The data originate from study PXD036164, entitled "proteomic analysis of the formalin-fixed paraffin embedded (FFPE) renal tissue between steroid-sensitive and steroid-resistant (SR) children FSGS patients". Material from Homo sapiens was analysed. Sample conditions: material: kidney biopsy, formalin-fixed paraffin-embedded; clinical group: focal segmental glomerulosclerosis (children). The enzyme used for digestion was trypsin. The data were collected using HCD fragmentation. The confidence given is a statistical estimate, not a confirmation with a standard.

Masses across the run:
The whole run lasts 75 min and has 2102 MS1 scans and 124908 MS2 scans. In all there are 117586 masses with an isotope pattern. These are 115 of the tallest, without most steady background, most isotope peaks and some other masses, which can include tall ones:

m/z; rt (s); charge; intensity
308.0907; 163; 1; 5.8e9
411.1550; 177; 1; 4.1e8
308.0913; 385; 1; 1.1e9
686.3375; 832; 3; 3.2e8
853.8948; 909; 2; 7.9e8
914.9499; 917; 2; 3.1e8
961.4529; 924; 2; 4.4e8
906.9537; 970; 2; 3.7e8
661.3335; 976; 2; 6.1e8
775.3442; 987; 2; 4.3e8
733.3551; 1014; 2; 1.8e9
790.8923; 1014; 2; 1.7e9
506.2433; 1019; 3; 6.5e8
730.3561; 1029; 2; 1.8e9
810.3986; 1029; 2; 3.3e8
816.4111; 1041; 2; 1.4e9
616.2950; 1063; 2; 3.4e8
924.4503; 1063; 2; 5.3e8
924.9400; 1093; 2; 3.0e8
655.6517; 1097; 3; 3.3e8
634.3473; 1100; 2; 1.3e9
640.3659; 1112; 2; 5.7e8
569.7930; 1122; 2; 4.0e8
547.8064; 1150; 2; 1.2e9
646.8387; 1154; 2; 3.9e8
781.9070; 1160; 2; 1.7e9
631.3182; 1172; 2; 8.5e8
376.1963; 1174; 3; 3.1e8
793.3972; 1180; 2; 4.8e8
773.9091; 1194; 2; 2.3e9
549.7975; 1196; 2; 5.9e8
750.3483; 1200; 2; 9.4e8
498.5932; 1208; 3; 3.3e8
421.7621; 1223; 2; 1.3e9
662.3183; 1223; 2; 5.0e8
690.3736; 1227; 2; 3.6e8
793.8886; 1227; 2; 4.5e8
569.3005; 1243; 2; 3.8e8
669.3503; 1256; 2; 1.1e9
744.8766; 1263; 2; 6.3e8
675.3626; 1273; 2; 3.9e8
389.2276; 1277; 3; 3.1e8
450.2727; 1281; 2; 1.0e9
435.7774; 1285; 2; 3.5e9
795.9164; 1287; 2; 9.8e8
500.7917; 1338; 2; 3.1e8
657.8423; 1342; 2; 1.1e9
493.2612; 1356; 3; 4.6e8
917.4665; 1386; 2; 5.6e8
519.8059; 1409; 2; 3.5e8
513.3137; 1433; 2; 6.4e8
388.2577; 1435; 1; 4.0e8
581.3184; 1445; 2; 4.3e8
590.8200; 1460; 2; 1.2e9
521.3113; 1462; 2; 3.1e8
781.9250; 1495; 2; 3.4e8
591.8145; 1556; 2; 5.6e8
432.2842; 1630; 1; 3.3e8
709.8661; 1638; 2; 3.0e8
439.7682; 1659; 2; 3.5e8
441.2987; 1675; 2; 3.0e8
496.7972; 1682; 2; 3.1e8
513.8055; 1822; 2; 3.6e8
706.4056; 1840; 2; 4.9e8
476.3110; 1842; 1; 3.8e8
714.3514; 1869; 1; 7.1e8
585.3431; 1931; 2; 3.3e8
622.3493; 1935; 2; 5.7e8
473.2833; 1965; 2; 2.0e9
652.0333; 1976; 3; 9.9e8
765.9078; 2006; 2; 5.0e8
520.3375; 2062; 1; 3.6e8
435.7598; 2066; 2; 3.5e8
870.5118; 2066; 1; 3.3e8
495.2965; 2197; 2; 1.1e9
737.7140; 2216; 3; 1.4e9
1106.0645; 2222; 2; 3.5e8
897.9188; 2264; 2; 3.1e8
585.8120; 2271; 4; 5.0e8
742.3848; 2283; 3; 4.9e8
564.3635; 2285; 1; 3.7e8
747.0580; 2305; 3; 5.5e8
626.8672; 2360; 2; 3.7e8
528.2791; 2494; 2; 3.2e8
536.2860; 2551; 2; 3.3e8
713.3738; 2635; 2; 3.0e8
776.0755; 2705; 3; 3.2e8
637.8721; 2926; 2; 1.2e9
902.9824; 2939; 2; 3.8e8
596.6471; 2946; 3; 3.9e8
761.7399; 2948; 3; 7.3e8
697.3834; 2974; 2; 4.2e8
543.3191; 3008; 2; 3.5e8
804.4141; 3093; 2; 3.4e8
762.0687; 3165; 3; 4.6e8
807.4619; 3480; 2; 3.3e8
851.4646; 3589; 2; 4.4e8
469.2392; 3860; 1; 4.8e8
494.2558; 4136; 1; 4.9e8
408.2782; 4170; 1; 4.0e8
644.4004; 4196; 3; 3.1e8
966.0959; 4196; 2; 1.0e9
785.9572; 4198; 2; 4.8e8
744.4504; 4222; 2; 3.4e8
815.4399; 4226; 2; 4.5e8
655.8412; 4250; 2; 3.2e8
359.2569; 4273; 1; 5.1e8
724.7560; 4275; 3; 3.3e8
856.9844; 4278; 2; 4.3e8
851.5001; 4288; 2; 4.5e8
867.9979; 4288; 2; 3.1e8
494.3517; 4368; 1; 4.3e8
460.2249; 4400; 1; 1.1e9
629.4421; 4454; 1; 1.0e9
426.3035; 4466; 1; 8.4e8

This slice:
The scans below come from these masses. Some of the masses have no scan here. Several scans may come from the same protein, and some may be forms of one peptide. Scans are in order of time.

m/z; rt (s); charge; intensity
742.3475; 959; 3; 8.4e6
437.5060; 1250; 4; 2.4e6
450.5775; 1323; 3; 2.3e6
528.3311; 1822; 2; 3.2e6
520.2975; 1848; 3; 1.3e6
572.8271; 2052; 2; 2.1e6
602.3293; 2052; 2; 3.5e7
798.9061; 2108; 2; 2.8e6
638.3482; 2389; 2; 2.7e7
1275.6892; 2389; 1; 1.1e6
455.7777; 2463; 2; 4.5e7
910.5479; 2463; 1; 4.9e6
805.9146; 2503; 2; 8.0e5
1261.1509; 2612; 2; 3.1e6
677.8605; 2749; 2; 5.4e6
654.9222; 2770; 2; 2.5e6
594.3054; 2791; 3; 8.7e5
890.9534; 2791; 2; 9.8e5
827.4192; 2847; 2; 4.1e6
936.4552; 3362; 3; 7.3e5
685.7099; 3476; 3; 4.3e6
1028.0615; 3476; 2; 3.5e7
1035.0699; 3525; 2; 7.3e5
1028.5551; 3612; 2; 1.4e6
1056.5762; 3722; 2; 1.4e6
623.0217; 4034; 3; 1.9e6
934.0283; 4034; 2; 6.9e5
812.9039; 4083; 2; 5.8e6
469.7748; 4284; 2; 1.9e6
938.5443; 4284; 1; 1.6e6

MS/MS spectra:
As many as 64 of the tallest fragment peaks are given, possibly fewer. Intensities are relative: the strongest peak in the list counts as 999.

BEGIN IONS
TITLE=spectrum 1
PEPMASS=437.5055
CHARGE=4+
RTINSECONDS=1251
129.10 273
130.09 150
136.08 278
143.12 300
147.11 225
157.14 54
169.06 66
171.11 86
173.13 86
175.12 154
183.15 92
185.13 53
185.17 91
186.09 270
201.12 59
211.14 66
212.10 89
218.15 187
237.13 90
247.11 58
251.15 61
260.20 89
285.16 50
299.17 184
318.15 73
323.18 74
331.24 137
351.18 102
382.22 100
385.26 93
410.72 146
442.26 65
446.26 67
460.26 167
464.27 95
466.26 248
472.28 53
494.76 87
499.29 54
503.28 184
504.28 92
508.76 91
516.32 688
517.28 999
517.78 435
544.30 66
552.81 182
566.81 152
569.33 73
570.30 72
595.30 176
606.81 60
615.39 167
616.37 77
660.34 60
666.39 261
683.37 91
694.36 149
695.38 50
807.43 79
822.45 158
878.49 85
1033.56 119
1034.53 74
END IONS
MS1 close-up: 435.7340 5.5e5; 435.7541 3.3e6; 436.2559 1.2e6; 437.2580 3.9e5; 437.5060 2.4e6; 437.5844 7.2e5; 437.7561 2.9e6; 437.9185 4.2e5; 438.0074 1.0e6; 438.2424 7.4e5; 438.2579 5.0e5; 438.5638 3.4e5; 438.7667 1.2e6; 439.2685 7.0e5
Leading candidate: GGVHLTK(me)DPNVVGQLAK (prob. 70%) or GGVHLTKD(me)PNVVGQLAK (prob. 20%)
The doubt is over which residue is modified.
Protein: Succinate--CoA ligase [GDP-forming] subunit beta, mitochondrial (SUCLG2, Q96I99)
Interpreted peaks (first sequence): b10²⁺ = 517.28, y5 = 516.32, y1-H2O = 129.10, y1 = 147.11, y2 = 218.15, GQL internal = 299.17, b9²⁺ = 460.26, y6 = 615.39, b8 = 822.45, b11²⁺ = 566.81, y1-NH3 = 130.09, y3 = 331.24, b10 = 1033.56, b4 = 351.18, b5 = 464.27, b10-NH3²⁺ = 508.76, a4 = 323.18, b5-H2O = 446.26, y4-NH3 = 442.26, y2-NH3 = 201.12, y5-NH3 = 499.29, LTK(me)D internal = 472.28, VGQ internal = 285.16

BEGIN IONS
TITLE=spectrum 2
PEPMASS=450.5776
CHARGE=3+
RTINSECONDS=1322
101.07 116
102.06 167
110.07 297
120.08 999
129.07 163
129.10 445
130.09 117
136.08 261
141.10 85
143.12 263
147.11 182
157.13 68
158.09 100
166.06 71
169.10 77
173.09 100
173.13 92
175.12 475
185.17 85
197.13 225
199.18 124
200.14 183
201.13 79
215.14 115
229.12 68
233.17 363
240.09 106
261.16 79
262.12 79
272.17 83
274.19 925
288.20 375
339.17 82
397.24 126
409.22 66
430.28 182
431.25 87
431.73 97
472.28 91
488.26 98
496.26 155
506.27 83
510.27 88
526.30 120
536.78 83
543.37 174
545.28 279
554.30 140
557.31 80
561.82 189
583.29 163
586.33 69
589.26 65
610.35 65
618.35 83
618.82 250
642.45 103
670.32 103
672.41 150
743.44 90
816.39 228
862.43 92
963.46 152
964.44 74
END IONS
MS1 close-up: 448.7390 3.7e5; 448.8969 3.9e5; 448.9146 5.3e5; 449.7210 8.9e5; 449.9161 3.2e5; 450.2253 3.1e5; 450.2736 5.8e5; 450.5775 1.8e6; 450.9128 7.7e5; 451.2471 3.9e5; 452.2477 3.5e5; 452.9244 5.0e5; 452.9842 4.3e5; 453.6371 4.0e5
Leading candidate: LFNLSK(me)EDDVR (prob. 45%) or LFNLSKE(me)DDVR (prob. 15%) or LFNLSKED(me)DVR (prob. 15%) or LFNLSKEDD(me)VR (prob. 15%)
The doubt is over which residue is modified.
Protein: Small ribosomal subunit protein eS6 (RPS6, P62753)
Interpreted peaks (first sequence): F immonium = 120.08, y2 = 274.19, y1 = 175.12, a2 = 233.17, y9²⁺ = 545.28, y10²⁺ = 618.82, E immonium = 102.06, y1-NH3 = 158.09, y8²⁺ = 488.26, y7 = 862.43, y9-NH3²⁺ = 536.78, b5-H2O = 557.31, b2 = 261.16

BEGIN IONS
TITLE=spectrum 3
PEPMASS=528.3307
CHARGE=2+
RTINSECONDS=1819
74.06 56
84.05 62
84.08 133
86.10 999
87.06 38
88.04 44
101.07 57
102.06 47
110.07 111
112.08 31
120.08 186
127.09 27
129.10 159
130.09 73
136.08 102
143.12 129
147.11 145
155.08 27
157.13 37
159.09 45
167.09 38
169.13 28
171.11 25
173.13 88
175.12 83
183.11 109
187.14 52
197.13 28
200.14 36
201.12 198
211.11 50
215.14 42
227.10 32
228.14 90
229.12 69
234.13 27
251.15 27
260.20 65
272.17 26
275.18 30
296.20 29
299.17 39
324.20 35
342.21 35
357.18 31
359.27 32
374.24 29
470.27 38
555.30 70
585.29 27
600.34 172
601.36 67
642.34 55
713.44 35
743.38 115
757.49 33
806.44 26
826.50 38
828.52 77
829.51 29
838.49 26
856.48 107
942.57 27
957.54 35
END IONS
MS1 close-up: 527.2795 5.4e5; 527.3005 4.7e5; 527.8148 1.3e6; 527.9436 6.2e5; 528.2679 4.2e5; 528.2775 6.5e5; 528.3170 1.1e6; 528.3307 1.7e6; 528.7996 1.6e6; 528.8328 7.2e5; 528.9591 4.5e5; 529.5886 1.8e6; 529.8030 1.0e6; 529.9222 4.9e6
Leading candidate: LNAK(fo)EIVLK (prob. 90%)
Protein: Succinate--CoA ligase [GDP-forming] subunit beta, mitochondrial (SUCLG2, Q96I99)
Interpreted peaks: L/I immonium = 86.10, y1-H2O = 129.10, y1 = 147.11, K-NH3 immonium = 84.08, b2 = 228.14, y7 = 828.52, y1-NH3 = 130.09, y2 = 260.20, E-H2O immonium = 84.05, b2-NH3 = 211.11, E immonium = 102.06, b3 = 299.17, N immonium = 87.06, a2 = 200.14, EIV internal = 342.21, y6 = 757.49, y3 = 359.27, y8 = 942.57

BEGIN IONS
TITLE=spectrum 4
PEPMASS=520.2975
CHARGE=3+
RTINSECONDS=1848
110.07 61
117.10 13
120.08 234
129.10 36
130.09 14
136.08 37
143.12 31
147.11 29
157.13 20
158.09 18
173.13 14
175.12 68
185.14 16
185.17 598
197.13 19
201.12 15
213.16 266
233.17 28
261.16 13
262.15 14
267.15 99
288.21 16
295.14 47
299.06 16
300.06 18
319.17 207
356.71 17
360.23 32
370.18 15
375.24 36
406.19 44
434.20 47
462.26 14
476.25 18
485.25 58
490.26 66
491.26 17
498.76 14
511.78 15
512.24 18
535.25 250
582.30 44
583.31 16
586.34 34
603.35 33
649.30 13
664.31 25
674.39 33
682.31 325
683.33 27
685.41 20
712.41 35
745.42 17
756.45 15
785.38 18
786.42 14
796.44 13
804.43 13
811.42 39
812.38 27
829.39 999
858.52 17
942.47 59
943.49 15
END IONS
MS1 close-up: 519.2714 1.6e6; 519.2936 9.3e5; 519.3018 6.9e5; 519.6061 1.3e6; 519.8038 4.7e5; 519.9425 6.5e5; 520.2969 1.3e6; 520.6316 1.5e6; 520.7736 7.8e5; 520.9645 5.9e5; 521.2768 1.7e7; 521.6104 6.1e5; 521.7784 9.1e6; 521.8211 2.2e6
Leading candidate: VNK(me)VMVAEALDISR (prob. 35%)
Protein: Succinate--CoA ligase [GDP-forming] subunit beta, mitochondrial (SUCLG2, Q96I99), if the peptide is right
Interpreted peaks: y1 = 175.12, y4 = 490.26, y3 = 375.24, b5 = 586.34, y6 = 674.39, y5 = 603.35, b6 = 685.41, y1-NH3 = 158.09, b7 = 756.45, y2 = 262.15

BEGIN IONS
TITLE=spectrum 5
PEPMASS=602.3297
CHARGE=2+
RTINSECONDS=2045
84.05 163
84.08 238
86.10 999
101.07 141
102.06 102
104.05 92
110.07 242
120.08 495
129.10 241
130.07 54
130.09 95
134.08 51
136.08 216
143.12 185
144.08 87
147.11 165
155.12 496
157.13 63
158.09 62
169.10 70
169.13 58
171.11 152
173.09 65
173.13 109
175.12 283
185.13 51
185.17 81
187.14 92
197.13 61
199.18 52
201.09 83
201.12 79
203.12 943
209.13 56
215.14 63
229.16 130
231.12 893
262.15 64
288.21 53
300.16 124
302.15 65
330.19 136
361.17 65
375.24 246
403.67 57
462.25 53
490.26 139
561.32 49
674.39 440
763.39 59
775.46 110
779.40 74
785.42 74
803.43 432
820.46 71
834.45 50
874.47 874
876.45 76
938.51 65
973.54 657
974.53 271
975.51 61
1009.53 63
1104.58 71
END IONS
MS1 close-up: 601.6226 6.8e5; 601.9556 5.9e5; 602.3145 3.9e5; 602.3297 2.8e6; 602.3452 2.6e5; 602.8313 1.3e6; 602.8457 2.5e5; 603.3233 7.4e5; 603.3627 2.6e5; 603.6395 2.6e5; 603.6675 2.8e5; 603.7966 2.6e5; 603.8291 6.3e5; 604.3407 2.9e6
Leading candidate: VMVAEALDISR (prob. 99%)
Protein: Succinate--CoA ligase [GDP-forming] subunit beta, mitochondrial (SUCLG2, Q96I99)
Interpreted peaks: L/I immonium = 86.10, a2 = 203.12, b2 = 231.12, y8 = 874.47, y9 = 973.54, y6 = 674.39, y7 = 803.43, y1 = 175.12, y3 = 375.24, VA-CO internal = 143.12, E-H2O immonium = 84.05, VA internal = 171.11, y4 = 490.26, b3 = 330.19, VAE internal = 300.16, IS-CO internal = 173.13, E immonium = 102.06, M immonium = 104.05, AE internal = 201.09, IS internal = 201.12, y7-H2O = 785.42, y10 = 1104.58, AE-CO internal = 173.09, y2 = 262.15, AL-CO internal = 157.13, y1-NH3 = 158.09, AL internal = 185.13

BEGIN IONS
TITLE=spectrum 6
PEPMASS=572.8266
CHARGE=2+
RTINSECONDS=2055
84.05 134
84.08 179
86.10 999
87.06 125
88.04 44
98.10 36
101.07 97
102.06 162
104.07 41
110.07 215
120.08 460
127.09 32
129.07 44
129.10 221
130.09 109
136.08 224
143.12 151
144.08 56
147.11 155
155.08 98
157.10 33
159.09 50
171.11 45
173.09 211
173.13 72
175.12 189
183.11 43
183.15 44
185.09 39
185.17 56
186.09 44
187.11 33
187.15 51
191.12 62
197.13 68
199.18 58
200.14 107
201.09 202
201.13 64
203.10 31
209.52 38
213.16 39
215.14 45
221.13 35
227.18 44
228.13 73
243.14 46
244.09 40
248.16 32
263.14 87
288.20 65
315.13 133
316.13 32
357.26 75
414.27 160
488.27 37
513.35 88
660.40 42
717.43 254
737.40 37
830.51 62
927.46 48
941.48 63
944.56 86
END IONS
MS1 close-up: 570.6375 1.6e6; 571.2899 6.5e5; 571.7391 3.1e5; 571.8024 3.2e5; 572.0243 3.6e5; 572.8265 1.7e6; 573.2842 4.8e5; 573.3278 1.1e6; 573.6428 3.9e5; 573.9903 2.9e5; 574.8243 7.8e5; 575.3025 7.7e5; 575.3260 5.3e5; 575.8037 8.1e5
Leading candidate: AENLGFVGPLK (prob. 99%)
Protein: Succinate--CoA ligase [GDP-forming] subunit beta, mitochondrial (SUCLG2, Q96I99)
Interpreted peaks: L/I immonium = 86.10, F immonium = 120.08, y7 = 717.43, y1-H2O = 129.10, a2 = 173.09, b2 = 201.09, K-NH3 immonium = 84.08, E immonium = 102.06, y4 = 414.27, y1 = 147.11, LG-CO internal = 143.12, E-H2O immonium = 84.05, b3 = 315.13, N immonium = 87.06, y1-NH3 = 130.09, NL-CO internal = 200.14, GP internal = 155.08, y5 = 513.35, y9 = 944.56, NL internal = 228.13, y8 = 830.51, LG internal = 171.11, y6 = 660.40, EN internal = 244.09, VG internal = 157.10, GP-CO internal = 127.09

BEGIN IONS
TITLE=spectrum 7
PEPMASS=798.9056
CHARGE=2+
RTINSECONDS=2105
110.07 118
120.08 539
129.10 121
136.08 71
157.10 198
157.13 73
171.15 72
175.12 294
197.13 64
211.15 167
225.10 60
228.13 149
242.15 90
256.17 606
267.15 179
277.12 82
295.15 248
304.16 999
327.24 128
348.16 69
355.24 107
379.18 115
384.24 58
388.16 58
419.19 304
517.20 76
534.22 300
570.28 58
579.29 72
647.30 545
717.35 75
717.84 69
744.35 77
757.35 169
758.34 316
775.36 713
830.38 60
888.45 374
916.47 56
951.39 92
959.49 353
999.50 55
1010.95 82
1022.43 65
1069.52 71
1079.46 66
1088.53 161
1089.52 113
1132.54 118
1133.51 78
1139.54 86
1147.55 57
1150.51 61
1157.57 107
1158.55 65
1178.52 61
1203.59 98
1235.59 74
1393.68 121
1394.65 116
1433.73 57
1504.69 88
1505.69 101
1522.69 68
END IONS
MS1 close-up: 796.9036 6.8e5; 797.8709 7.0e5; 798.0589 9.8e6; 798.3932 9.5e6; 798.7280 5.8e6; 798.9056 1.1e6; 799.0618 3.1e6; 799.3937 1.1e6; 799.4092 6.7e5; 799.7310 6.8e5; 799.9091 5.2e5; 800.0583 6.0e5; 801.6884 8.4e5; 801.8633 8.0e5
Leading candidate: FFVADTANEALEAAK (prob. 90%)
Protein: Succinate--CoA ligase [GDP-forming] subunit beta, mitochondrial (SUCLG2, Q96I99)
Interpreted peaks: F immonium = 120.08, b2 = 295.15, a2 = 267.15, y1-H2O = 129.10, y11 = 1132.54, y12 = 1203.59, y9 = 916.47, y10-H2O = 999.50
Another precursor seems to contribute: VGVVQYSHEGTFEAIQLDDER (3+, m/z 798.06): b2 = 157.10, y1 = 175.12, b3 = 256.17, y2 = 304.16, b4 = 355.24, y3 = 419.19, y4 = 534.22, y5 = 647.30, y6 = 775.36, y7 = 888.45, y8 = 959.49, y9 = 1088.53, y10 = 1235.59

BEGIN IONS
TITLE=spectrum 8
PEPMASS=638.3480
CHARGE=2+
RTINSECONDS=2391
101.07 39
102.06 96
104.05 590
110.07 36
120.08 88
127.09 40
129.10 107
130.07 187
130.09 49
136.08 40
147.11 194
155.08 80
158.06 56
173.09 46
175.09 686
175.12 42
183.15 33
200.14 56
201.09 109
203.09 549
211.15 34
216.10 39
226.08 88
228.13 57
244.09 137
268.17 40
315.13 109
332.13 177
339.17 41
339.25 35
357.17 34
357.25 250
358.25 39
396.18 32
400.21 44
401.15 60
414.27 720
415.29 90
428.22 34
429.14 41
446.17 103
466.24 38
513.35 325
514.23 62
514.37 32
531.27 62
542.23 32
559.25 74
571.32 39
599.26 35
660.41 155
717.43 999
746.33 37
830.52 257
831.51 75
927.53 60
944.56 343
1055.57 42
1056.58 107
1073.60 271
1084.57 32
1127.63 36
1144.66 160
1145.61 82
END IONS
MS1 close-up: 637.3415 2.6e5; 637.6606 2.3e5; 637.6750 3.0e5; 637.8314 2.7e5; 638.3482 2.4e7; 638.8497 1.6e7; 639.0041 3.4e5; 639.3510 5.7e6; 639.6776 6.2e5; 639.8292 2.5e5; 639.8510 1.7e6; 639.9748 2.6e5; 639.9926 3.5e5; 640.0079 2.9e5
Compared with scan 6, the neutral mass is about 131.04 Da heavier. The peaks in common include scan 6's y1, y4, y5, y6, y7, y8 and y9. Moved by the same mass: that scan's b2 to 332.13 (b3 here), b3 to 446.17 (b4 here).
Leading candidate: MAENLGFVGPLK (prob. 99%)
Protein: Succinate--CoA ligase [GDP-forming] subunit beta, mitochondrial (SUCLG2, Q96I99)
Interpreted peaks: y7 = 717.43, y4 = 414.27, a2 = 175.09, M immonium = 104.05, b2 = 203.09, y9 = 944.56, y5 = 513.35, y10 = 1073.60, y8 = 830.52, y3 = 357.25, y1 = 147.11, b3 = 332.13, y11 = 1144.66, y6 = 660.41, EN internal = 244.09, y10-NH3 = 1056.58, y1-H2O = 129.10, b4 = 446.17, E immonium = 102.06, EN-H2O internal = 226.08, F immonium = 120.08, GP internal = 155.08, b5 = 559.25, y9-NH3 = 927.53, NL internal = 228.13, NL-CO internal = 200.14, y1-NH3 = 130.09, b4-NH3 = 429.14, GPL internal = 268.17, GP-CO internal = 127.09, EN-CO internal = 216.10, b7-NH3 = 746.33, y11-NH3 = 1127.63, PL internal = 211.15, PL-CO internal = 183.15, b5-NH3 = 542.23

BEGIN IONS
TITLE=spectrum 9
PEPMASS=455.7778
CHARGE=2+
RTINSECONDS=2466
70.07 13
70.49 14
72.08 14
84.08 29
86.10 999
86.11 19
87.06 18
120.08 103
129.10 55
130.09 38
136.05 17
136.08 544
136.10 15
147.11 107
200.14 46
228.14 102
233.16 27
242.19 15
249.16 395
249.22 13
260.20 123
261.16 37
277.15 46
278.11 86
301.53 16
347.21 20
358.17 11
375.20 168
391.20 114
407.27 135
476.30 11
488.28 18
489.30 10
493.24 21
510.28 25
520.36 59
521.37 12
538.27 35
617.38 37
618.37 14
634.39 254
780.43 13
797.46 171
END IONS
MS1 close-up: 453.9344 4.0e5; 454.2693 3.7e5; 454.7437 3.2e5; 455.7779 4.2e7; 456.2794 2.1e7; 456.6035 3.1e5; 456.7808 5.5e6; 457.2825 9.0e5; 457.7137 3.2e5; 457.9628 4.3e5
Leading candidate: LYNLFLK (prob. 99%)
Protein: Succinate--CoA ligase [GDP-forming] subunit beta, mitochondrial (SUCLG2, Q96I99)
Interpreted peaks: L/I immonium = 86.10, Y immonium = 136.08, a2 = 249.16, y5 = 634.39, y6 = 797.46, NLF internal = 375.20, y3 = 407.27, y2 = 260.20, b3 = 391.20, y1 = 147.11, F immonium = 120.08, NL internal = 228.14, YN internal = 278.11, y4 = 520.36, y1-H2O = 129.10, b2 = 277.15, NL-CO internal = 200.14, y1-NH3 = 130.09, y5-NH3 = 617.38, LF internal = 261.16, YNLF internal = 538.27, K-NH3 immonium = 84.08, LF-CO internal = 233.16, N immonium = 87.06, y2-H2O = 242.19, y6-NH3 = 780.43

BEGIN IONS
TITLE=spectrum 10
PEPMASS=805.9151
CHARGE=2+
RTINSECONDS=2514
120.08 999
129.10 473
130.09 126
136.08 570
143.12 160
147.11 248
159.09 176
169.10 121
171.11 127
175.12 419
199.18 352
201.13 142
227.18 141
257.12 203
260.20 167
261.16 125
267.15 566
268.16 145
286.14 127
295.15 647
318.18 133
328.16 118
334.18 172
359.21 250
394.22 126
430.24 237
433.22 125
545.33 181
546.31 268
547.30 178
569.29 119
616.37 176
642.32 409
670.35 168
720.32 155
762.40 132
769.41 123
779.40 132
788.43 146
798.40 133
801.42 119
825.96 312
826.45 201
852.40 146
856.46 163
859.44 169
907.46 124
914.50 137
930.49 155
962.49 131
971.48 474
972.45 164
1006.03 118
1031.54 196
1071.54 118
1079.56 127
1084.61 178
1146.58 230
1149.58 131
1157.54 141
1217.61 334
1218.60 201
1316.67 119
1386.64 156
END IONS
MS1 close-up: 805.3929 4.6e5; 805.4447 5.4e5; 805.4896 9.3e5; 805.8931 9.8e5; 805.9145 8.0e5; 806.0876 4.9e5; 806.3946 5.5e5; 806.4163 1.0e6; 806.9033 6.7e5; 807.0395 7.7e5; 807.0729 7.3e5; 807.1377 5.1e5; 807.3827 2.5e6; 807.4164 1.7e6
Compared with scan 7, the neutral mass is about 14.02 Da heavier. Shared peaks include that scan's b2. Shifted by that mass: scan 7's y9 to 930.49, y11 to 1146.58, y12 to 1217.61.
Leading candidate: FFVADTANEALE(me)AAK (prob. 85%)
Protein: Succinate--CoA ligase [GDP-forming] subunit beta, mitochondrial (SUCLG2, Q96I99)
Interpreted peaks: F immonium = 120.08, b2 = 295.15, a2 = 267.15, y1-H2O = 129.10, y12 = 1217.61, y1 = 147.11, y11 = 1146.58, y10 = 1031.54, y5 = 545.33, y6 = 616.37, y8 = 859.44, y9 = 930.49, y2-NH3 = 201.13, FVA internal = 318.18, VAD internal = 286.14, y1-NH3 = 130.09, b3 = 394.22, y13 = 1316.67

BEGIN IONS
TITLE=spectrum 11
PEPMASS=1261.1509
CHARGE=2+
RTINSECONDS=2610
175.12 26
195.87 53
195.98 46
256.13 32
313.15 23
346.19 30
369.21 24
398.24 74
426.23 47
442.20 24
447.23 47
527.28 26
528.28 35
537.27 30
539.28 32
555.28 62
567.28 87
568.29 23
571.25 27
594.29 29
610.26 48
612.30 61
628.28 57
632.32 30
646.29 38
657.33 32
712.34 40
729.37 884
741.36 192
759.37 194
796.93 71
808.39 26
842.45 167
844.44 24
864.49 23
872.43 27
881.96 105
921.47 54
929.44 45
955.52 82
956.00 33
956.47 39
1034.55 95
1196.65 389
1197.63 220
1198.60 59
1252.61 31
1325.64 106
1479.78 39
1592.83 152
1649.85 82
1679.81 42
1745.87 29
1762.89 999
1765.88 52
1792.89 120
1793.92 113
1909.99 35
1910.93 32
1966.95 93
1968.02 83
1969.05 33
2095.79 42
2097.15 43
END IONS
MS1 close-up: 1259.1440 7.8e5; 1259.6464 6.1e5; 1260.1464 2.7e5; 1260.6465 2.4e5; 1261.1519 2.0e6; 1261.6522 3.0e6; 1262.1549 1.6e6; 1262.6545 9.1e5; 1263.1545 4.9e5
Leading candidate: GPTGIEGFP(ox)GP(ox)P(ox)GLP(ox)GAIIPGQTGNR (prob. 75%)
Protein: Collagen alpha-3(IV) chain (COL4A3, Q01955), if the peptide is right
Interpreted peaks: y18 = 1762.89, y7 = 729.37, y12 = 1196.65, b8 = 759.37, b8-H2O = 741.36, y8 = 842.45, y16 = 1592.83, b19 = 1792.89, b14 = 1325.64, y18²⁺ = 881.96, P(ox)GP(ox)P(ox)GL internal = 567.28, y9 = 955.52, y17 = 1649.85, a5 = 398.24, y16²⁺ = 796.93, b6 = 555.28, b7 = 612.30, y4 = 447.23, b5 = 426.23, b10 = 929.44, b18 = 1679.81, y7-NH3 = 712.34, y15 = 1479.78, y19 = 1909.99, b3 = 256.13, precursor-NH3²⁺ = 1252.61, b6-H2O = 537.27, y6 = 632.32, y3 = 346.19, b7-H2O = 594.29, y18-NH3 = 1745.87, b9 = 872.43, y1 = 175.12, a6 = 527.28, PTGI internal = 369.21, b4 = 313.15

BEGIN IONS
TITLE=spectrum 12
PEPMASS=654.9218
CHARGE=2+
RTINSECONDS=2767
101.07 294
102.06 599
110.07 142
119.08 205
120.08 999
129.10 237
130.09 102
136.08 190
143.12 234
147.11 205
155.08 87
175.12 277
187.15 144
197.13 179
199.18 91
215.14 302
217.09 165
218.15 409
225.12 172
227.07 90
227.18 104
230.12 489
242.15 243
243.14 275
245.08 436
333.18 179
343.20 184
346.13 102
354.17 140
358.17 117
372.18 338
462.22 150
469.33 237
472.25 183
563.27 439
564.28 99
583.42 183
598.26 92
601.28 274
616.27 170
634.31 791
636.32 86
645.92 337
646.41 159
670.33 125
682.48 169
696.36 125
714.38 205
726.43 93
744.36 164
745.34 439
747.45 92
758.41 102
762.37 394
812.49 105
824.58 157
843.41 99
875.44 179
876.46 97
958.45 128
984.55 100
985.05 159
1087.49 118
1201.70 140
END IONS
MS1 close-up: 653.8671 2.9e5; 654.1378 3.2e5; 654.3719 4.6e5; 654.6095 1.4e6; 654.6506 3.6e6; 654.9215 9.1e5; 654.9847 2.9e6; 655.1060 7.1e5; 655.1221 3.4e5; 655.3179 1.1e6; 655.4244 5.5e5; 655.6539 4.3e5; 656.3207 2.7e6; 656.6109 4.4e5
Leading candidate: ELELK(me)VPLVVR (prob. 50%)
Protein: Succinate--CoA ligase [GDP-forming] subunit beta, mitochondrial (SUCLG2, Q96I99), if the peptide is right
Interpreted peaks: a1 = 102.06, b3 = 372.18, a2 = 215.14, y1 = 175.12, b2 = 243.14, y8²⁺ = 469.33, b2-H2O = 225.12, precursor-NH3²⁺ = 646.41, y7 = 824.58, b3-H2O = 354.17

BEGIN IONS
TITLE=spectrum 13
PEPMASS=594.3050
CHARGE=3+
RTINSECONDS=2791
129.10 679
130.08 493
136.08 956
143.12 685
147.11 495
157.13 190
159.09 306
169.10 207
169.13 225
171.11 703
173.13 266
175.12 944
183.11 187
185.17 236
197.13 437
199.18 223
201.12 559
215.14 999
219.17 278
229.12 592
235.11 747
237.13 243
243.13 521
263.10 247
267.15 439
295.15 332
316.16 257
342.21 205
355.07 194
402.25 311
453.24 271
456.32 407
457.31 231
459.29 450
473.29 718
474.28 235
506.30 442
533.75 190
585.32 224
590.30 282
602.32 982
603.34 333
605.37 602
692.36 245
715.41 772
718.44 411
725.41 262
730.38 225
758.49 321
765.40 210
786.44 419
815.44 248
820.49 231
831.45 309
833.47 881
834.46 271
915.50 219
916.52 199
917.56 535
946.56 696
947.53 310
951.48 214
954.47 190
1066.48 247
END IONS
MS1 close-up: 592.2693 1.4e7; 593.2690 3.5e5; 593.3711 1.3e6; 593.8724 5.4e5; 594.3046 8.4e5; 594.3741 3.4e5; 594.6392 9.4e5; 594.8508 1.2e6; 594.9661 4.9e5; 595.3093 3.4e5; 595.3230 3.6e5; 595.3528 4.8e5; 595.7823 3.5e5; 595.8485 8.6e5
Relative to scan 10, the neutral mass is about 170.08 Da heavier. The peaks in common include scan 10's b2. Moved by the same mass: scan 10's y5 to 715.41 (y6 here), y6 to 786.44 (y7 here).
Leading candidate: FFVADTANEALEAAK(fo)R (prob. 90%)
Protein: Succinate--CoA ligase [GDP-forming] subunit beta, mitochondrial (SUCLG2, Q96I99)
Interpreted peaks: y5 = 602.32, y1 = 175.12, y6 = 715.41, y4 = 473.29, a2 = 267.15, y7 = 786.44, b2 = 295.15, y3 = 402.25, b10 = 1066.48, y8 = 915.50

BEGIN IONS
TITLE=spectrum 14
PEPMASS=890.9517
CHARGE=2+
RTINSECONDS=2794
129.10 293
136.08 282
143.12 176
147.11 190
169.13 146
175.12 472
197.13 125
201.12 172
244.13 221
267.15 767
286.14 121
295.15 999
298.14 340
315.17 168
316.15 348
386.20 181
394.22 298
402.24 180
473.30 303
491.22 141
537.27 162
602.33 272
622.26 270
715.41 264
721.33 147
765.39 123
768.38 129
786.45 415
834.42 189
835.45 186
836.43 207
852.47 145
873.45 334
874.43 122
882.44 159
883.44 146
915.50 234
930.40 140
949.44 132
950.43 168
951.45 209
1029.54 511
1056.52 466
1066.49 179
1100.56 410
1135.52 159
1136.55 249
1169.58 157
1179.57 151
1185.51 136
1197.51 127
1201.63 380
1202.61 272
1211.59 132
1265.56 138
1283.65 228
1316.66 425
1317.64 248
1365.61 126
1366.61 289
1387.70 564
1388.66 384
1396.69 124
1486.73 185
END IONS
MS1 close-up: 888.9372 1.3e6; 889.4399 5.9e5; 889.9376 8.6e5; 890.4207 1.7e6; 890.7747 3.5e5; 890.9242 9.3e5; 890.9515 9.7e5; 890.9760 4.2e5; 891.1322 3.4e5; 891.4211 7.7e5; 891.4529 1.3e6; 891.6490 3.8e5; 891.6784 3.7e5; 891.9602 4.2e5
The same neutral mass as scan 13, at another charge and at about the same time. Shared peaks include that scan's b2, b10, y1, y3, y5, y6, y7 and y8.
Leading candidate: FFVADTANEALEAAK(fo)R (prob. 90%)
Protein: Succinate--CoA ligase [GDP-forming] subunit beta, mitochondrial (SUCLG2, Q96I99)
Interpreted peaks: b2 = 295.15, a2 = 267.15, y13 = 1387.70, y9 = 1029.54, y1 = 175.12, y12 = 1316.66, y7 = 786.45, y10 = 1100.56, y11 = 1201.63, b3 = 394.22, y5 = 602.33, y6 = 715.41, y8 = 915.50, y3 = 402.24, b10 = 1066.49, precursor-NH3²⁺ = 882.44, b11 = 1179.57, VAD internal = 286.14

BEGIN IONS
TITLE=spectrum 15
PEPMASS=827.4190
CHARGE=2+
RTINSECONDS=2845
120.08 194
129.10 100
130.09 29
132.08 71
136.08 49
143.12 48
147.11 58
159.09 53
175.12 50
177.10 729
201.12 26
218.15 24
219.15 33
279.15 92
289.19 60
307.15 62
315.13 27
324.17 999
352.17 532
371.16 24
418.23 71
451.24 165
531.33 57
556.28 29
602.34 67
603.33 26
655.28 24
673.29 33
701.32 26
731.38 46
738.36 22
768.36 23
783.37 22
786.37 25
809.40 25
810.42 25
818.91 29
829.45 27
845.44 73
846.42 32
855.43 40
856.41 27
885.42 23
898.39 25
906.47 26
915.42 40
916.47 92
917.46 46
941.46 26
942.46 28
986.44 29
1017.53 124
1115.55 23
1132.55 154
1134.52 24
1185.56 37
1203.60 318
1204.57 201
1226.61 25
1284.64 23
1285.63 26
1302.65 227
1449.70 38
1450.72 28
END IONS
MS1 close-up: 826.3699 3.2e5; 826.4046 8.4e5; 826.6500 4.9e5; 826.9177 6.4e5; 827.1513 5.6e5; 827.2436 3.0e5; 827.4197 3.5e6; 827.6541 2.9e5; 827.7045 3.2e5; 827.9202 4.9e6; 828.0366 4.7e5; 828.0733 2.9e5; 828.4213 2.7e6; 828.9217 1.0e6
Relative to scan 7, this peptide measures about 57.03 Da heavier. The peaks in common include that scan's y9, y11 and y12. Moved by the same mass: scan 7's b2 to 352.17.
Leading candidate: (cam)-FFVADTANEALEAAK (prob. 65%)
Protein: Succinate--CoA ligase [GDP-forming] subunit beta, mitochondrial (SUCLG2, Q96I99), if the peptide is right
Interpreted peaks: a2 = 324.17, a1 = 177.10, b2 = 352.17, y12 = 1203.60, y13 = 1302.65, F immonium = 120.08, b3 = 451.24, y11 = 1132.55, y10 = 1017.53, y1-H2O = 129.10, y9 = 916.47, y8 = 845.44, y4 = 418.23, y3 = 289.19, y1 = 147.11, y7 = 731.38, y12-H2O = 1185.56, y1-NH3 = 130.09, precursor-NH3²⁺ = 818.91, y13-NH3 = 1285.63, y2-NH3 = 201.12, y2 = 218.15, y13-H2O = 1284.64, b6 = 738.36

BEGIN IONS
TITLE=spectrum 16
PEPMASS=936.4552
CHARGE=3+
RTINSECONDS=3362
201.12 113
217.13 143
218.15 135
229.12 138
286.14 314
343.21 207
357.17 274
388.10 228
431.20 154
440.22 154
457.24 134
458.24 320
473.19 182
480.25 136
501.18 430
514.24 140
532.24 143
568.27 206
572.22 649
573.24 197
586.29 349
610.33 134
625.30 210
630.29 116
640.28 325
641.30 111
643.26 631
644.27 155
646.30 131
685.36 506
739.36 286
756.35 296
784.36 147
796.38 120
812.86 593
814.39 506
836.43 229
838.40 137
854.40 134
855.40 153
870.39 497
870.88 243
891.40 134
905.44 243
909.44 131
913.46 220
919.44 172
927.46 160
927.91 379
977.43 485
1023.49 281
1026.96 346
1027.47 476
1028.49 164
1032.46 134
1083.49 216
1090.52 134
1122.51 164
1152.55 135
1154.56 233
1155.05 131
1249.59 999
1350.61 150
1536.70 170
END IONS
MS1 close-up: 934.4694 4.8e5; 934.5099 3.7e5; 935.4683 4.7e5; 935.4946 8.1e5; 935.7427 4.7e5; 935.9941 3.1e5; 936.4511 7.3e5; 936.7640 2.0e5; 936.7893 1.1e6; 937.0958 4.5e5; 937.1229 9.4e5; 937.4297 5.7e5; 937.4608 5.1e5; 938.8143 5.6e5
Leading candidate: (cam)-IDATQVEVNPFGETPEGQVVC(cam)FDAK (prob. 65%)
Protein: Succinate--CoA ligase [GDP-forming] subunit beta, mitochondrial (SUCLG2, Q96I99), if the peptide is right
Interpreted peaks: y11 = 1249.59, b6 = 685.36, b7 = 814.39, b5 = 586.29, y5 = 640.28, VNPF internal = 458.24, b2 = 286.14, y9 = 1023.49, b3 = 357.17, b8 = 913.46, y11²⁺ = 625.30, b5-H2O = 568.27, y14 = 1536.70, b4-H2O = 440.22, y12 = 1350.61, PFGET internal = 532.24, y7 = 838.40, y4 = 480.25, y10 = 1152.55, y2 = 218.15, b7-H2O = 796.38, y2-NH3 = 201.12

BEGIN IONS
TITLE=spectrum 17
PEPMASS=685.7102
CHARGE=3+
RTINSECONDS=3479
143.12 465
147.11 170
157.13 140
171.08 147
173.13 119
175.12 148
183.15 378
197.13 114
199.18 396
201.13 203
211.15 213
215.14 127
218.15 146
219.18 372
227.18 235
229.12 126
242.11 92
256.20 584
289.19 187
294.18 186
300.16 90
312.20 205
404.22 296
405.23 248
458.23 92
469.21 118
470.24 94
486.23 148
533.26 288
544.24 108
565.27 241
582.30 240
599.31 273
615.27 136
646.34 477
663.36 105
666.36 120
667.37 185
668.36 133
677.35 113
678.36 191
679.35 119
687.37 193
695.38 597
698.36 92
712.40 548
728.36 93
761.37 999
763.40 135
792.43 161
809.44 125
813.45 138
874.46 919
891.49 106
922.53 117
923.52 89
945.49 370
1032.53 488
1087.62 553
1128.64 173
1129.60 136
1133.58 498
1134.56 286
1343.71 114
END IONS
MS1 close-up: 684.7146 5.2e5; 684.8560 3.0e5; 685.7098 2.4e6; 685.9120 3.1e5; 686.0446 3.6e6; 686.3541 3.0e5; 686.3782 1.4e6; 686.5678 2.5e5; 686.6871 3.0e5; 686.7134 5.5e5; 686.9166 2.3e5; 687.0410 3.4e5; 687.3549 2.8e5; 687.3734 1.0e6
Leading candidate: ILNNSGLPITSAIDLEDAAK (prob. 99%)
Protein: Succinate--CoA ligase [GDP-forming] subunit beta, mitochondrial (SUCLG2, Q96I99)
Interpreted peaks: y7 = 761.37, y8 = 874.46, b7-NH3 = 695.38, b7 = 712.40, y11 = 1133.58, y10 = 1032.53, y6 = 646.34, a2 = 199.18, LP-CO internal = 183.15, y9 = 945.49, y4 = 404.22, y5 = 533.26, b6 = 599.31, b6-NH3 = 582.30, b2 = 227.18, LP internal = 211.15, PIT internal = 312.20, y2-NH3 = 201.13, y3 = 289.19, PIT-H2O internal = 294.18, y1 = 147.11, b8-NH3 = 792.43, y2 = 218.15, IT internal = 215.14, ID internal = 229.12, b8 = 809.44, b9 = 922.53, IT-H2O internal = 197.13, y13 = 1343.71, y13-H2O²⁺ = 663.36, AID internal = 300.16

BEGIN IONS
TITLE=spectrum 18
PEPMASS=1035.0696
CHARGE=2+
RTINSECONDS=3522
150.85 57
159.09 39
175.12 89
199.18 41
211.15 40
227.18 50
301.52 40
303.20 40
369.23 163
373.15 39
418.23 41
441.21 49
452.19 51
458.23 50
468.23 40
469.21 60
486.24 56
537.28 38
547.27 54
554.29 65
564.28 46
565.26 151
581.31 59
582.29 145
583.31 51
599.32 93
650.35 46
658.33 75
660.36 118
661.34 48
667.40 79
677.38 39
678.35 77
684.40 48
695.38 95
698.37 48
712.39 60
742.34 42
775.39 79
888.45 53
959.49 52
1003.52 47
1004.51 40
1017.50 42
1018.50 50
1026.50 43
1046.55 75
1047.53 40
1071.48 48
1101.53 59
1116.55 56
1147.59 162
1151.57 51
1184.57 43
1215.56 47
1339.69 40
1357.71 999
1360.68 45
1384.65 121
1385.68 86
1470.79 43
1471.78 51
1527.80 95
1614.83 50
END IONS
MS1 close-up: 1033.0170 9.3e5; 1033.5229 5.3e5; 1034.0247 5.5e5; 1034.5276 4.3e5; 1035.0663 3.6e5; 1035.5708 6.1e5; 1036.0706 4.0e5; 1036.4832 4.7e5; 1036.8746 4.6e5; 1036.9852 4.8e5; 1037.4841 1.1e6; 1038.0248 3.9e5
Leading candidate: none found

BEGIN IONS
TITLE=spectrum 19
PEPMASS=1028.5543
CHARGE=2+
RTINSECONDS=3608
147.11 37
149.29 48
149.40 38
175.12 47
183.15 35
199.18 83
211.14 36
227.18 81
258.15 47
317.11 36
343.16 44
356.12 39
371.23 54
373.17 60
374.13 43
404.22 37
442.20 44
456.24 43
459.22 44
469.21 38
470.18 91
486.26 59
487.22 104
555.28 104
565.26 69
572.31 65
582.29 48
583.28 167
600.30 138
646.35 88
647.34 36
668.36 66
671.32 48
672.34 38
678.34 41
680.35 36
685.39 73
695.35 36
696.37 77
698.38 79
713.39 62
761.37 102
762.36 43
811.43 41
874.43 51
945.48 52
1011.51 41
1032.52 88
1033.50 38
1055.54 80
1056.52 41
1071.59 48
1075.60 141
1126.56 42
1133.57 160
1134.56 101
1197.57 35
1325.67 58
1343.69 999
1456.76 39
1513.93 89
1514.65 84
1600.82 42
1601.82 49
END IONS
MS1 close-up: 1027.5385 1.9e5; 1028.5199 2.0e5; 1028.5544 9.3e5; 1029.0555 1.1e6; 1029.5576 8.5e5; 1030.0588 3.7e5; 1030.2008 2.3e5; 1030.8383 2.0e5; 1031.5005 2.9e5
Compared with scan 17, this peptide measures about 0.99 Da heavier. Recurring here: scan 17's y1, y4, y6, y7, y9, y10, y11 and y13. Shifted by that mass: scan 17's b6 to 600.30, b7 to 713.39.
Leading candidate: ILNN(deam)SGLPITSAIDLEDAAK (prob. 65%) or ILN(deam)NSGLPITSAIDLEDAAK (prob. 30%)
The doubt is over which residue is modified.
Protein: Succinate--CoA ligase [GDP-forming] subunit beta, mitochondrial (SUCLG2, Q96I99)
Interpreted peaks (first sequence): y13 = 1343.69, b6-NH3 = 583.28, y11 = 1133.57, b6 = 600.30, y7 = 761.37, y6 = 646.35, y10 = 1032.52, a2 = 199.18, b2 = 227.18, b7-NH3 = 696.37, a7 = 685.39, a6 = 572.31, b7 = 713.39, N(deam)SGL internal = 373.17, y9 = 945.48, y16+i = 1601.82, b6-H2O = 582.29, SGL internal = 258.15, LNN(deam) internal = 343.16, NN(deam)SG internal = 374.13, b4 = 456.24, y16 = 1600.82, y14 = 1456.76, y13²⁺ = 672.34, y1 = 147.11, y4 = 404.22, NN(deam)S internal = 317.11, LP internal = 211.14, LP-CO internal = 183.15

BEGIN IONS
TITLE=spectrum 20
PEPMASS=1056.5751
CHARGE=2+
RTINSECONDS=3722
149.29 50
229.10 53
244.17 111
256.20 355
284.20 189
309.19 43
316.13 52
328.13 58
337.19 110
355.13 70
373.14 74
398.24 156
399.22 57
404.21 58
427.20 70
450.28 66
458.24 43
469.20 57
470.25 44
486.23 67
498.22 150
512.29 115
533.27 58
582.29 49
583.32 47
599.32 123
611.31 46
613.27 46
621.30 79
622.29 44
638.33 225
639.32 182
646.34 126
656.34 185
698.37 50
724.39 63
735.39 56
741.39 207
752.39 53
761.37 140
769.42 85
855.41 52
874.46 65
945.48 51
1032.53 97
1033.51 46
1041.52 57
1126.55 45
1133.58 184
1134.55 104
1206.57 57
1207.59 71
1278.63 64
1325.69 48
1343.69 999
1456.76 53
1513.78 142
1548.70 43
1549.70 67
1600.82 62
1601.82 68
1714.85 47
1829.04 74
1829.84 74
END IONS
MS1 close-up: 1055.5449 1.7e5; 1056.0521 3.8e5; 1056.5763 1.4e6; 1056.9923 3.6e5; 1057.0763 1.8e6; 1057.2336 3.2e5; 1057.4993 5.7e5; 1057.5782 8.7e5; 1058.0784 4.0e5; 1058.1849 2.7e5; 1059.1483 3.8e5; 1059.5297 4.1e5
Against scan 17, this peptide measures about 57.03 Da heavier. Recurring here: that scan's y4, y6, y7, y8, y9, y10, y11 and y13. Moved by the same mass: scan 17's b2 to 284.20, b6 to 656.34, b7 to 769.42.
Leading candidate: (cam)-ILNNSGLPITSAIDLEDAAK (prob. 75%)
Protein: Succinate--CoA ligase [GDP-forming] subunit beta, mitochondrial (SUCLG2, Q96I99), if the peptide is right
Interpreted peaks: y13 = 1343.69, a2 = 256.20, b6-H2O = 638.33, b2 = 284.20, b6 = 656.34, y11 = 1133.58, b6-NH3 = 639.32, b3 = 398.24, y15 = 1513.78, y7 = 761.37, y6 = 646.34, b5 = 599.32, b4 = 512.29, y10 = 1032.53, b7 = 769.42, y16+i = 1601.82, y8 = 874.46, y16 = 1600.82, y4 = 404.21, PITS internal = 399.22, b7-NH3 = 752.39, y14 = 1456.76, NNS internal = 316.13, y9 = 945.48, b5-NH3 = 582.29, y13-H2O = 1325.69, y17 = 1714.85

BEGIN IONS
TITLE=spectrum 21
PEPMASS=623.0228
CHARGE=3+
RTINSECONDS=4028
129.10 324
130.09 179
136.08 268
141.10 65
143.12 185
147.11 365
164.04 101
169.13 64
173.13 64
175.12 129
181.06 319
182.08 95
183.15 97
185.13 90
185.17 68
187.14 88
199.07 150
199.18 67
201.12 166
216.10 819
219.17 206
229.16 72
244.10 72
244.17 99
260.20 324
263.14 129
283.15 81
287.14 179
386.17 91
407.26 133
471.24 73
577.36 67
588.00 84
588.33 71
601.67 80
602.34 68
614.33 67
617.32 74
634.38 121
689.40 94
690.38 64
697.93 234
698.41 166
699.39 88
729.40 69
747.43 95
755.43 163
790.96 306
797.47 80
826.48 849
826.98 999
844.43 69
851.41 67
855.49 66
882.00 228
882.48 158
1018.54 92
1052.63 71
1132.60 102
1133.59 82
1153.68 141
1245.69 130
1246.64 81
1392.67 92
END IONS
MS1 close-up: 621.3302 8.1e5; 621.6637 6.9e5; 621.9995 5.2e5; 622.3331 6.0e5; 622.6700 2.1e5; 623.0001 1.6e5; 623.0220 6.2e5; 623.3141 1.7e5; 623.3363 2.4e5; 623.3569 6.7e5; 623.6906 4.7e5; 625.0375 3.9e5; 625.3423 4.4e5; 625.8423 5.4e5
Compared with scan 9, the neutral mass is about 956.51 Da heavier. The peaks in common include that scan's y1, y2, y3, y5 and y6.
Leading candidate: SQAADQITK(me)LYNLFLK (prob. 85%)
Protein: Succinate--CoA ligase [GDP-forming] subunit beta, mitochondrial (SUCLG2, Q96I99)
Interpreted peaks: y14²⁺+i = 826.98, y14²⁺ = 826.48, b2 = 216.10, y1 = 147.11, y1-H2O = 129.10, y2 = 260.20, y13²⁺ = 790.96, Y immonium = 136.08, y11²⁺ = 697.93, y15-NH3²⁺ = 882.00, y1-NH3 = 130.09, b3 = 287.14, y12²⁺ = 755.43, b2-NH3 = 199.07, y9 = 1153.68, y3 = 407.26, y5 = 634.38, TK(me) internal = 244.17, QAAD internal = 386.17, y6 = 797.47, b11²⁺ = 617.32, y8 = 1052.63, y9²⁺ = 577.36

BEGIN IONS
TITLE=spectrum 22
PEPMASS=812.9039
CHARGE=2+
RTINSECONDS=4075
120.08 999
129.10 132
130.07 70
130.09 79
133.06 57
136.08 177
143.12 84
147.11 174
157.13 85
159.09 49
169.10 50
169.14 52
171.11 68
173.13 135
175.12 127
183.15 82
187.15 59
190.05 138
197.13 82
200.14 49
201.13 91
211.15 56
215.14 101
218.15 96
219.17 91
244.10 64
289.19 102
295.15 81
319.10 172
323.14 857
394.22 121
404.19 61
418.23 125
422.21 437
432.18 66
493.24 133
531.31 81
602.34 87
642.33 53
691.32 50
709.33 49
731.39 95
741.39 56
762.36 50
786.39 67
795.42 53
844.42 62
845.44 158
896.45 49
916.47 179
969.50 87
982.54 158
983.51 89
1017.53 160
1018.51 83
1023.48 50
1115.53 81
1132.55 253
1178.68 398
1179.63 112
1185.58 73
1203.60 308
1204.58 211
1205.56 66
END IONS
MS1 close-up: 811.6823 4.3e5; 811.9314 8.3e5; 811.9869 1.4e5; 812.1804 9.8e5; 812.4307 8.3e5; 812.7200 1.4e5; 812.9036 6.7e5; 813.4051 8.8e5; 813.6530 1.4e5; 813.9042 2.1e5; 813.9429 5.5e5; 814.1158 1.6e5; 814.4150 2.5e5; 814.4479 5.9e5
Compared with scan 7, the neutral mass is about 28.00 Da heavier. Shared peaks include scan 7's y9, y11 and y12. Moved by the same mass: scan 7's b2 to 323.14.
Leading candidate: (fo)-FFVADTANEALEAAK (prob. 90%)
Protein: Succinate--CoA ligase [GDP-forming] subunit beta, mitochondrial (SUCLG2, Q96I99)
Interpreted peaks: F immonium = 120.08, b2 = 323.14, b3 = 422.21, y12 = 1203.60, y11 = 1132.55, y9 = 916.47, y1 = 147.11, y10 = 1017.53, y8 = 845.44, b4 = 493.24, y1-H2O = 129.10, y4 = 418.23, a3 = 394.22, y3 = 289.19, y2 = 218.15, y7 = 731.39, y2-NH3 = 201.13, y6 = 602.34, VA-CO internal = 143.12, y5 = 531.31, y11-NH3 = 1115.53, a2 = 295.15, y1-NH3 = 130.09, y12-H2O = 1185.58, VA internal = 171.11, NE internal = 244.10, b3-H2O = 404.19, b6-H2O = 691.32, b7-H2O = 762.36, y2-H2O = 200.14, b6 = 709.33

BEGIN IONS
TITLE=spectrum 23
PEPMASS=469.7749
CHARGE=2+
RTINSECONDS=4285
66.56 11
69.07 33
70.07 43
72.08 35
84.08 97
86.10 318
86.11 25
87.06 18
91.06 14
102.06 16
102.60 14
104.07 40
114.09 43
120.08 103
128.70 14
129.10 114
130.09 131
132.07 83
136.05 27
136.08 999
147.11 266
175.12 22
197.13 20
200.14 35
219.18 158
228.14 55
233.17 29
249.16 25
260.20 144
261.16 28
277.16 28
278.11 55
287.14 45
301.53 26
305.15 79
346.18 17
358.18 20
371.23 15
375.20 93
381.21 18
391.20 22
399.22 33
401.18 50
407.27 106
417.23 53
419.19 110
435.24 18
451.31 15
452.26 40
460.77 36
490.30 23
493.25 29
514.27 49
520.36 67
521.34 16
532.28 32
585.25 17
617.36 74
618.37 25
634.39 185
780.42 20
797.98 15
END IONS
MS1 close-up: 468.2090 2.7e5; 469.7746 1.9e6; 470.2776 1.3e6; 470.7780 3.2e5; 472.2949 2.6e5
Against scan 9, this peptide measures about 27.99 Da heavier. The peaks in common include that scan's y1, y2, y3, y4 and y5. Shifted by that mass: that scan's b2 to 305.15, b3 to 419.19.
Leading candidate: (fo)-LYNLFLK (prob. 85%)
Protein: Succinate--CoA ligase [GDP-forming] subunit beta, mitochondrial (SUCLG2, Q96I99)
Interpreted peaks: Y immonium = 136.08, L/I immonium = 86.10, y1 = 147.11, y5 = 634.39, y2 = 260.20, y1-NH3 = 130.09, y1-H2O = 129.10, b3 = 419.19, y3 = 407.27, F immonium = 120.08, K-NH3 immonium = 84.08, NLF internal = 375.20, b2 = 305.15, y5-NH3 = 617.36, y4 = 520.36, NL internal = 228.14, YN internal = 278.11, b3-H2O = 401.18, b4-H2O = 514.27, b2-H2O = 287.14, a1 = 114.09, precursor-H2O²⁺ = 460.77, NL-CO internal = 200.14, b4 = 532.28, a2 = 277.16, a3 = 391.20, y6-NH3 = 780.42, N immonium = 87.06

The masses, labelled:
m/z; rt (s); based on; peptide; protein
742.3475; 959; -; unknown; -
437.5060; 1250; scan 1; GGVHLTK(me)DPNVVGQLAK (site uncertain); SUCLG2
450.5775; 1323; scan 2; LFNLSK(me)EDDVR (site uncertain); RPS6
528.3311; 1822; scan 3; LNAK(fo)EIVLK; SUCLG2
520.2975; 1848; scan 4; VNK(me)VMVAEALDISR (only a guess); SUCLG2, if the peptide is right
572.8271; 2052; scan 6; AENLGFVGPLK; SUCLG2
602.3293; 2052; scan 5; VMVAEALDISR; SUCLG2
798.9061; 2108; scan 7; FFVADTANEALEAAK; SUCLG2
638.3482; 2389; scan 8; MAENLGFVGPLK; SUCLG2
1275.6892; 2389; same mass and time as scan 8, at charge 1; MAENLGFVGPLK; SUCLG2
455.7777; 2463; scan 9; LYNLFLK; SUCLG2
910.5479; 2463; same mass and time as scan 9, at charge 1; LYNLFLK; SUCLG2
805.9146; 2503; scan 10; FFVADTANEALE(me)AAK; SUCLG2
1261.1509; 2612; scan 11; GPTGIEGFP(ox)GP(ox)P(ox)GLP(ox)GAIIPGQTGNR (uncertain); COL4A3, if the peptide is right
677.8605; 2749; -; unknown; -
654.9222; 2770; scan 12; ELELK(me)VPLVVR (only a guess); SUCLG2, if the peptide is right
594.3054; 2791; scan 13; FFVADTANEALEAAK(fo)R; SUCLG2
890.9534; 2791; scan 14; FFVADTANEALEAAK(fo)R; SUCLG2
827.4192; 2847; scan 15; (cam)-FFVADTANEALEAAK (uncertain); SUCLG2, if the peptide is right
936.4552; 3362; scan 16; (cam)-IDATQVEVNPFGETPEGQVVC(cam)FDAK (uncertain); SUCLG2, if the peptide is right
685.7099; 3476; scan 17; ILNNSGLPITSAIDLEDAAK; SUCLG2
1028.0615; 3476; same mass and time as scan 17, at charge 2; ILNNSGLPITSAIDLEDAAK; SUCLG2
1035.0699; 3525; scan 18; unknown; -
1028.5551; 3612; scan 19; ILNN(deam)SGLPITSAIDLEDAAK (site uncertain); SUCLG2
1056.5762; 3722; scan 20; (cam)-ILNNSGLPITSAIDLEDAAK (uncertain); SUCLG2, if the peptide is right
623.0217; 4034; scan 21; SQAADQITK(me)LYNLFLK; SUCLG2
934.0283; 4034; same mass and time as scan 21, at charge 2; SQAADQITK(me)LYNLFLK; SUCLG2
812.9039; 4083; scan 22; (fo)-FFVADTANEALEAAK; SUCLG2
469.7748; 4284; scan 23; (fo)-LYNLFLK; SUCLG2
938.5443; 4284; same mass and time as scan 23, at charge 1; (fo)-LYNLFLK; SUCLG2

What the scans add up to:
- Scans 1, 3, 5, 6, 7, 8, 9, 10, 13, 14, 17, 19, 21, 22 and 23: 10 peptides of Succinate--CoA ligase [GDP-forming] subunit beta, mitochondrial (SUCLG2, Q96I99). These scans cover residues 59-83, 102-118, 140-150, 207-234 and 404-423 of its 432 residues. Scans 4, 12, 15, 16 and 20 may belong here too.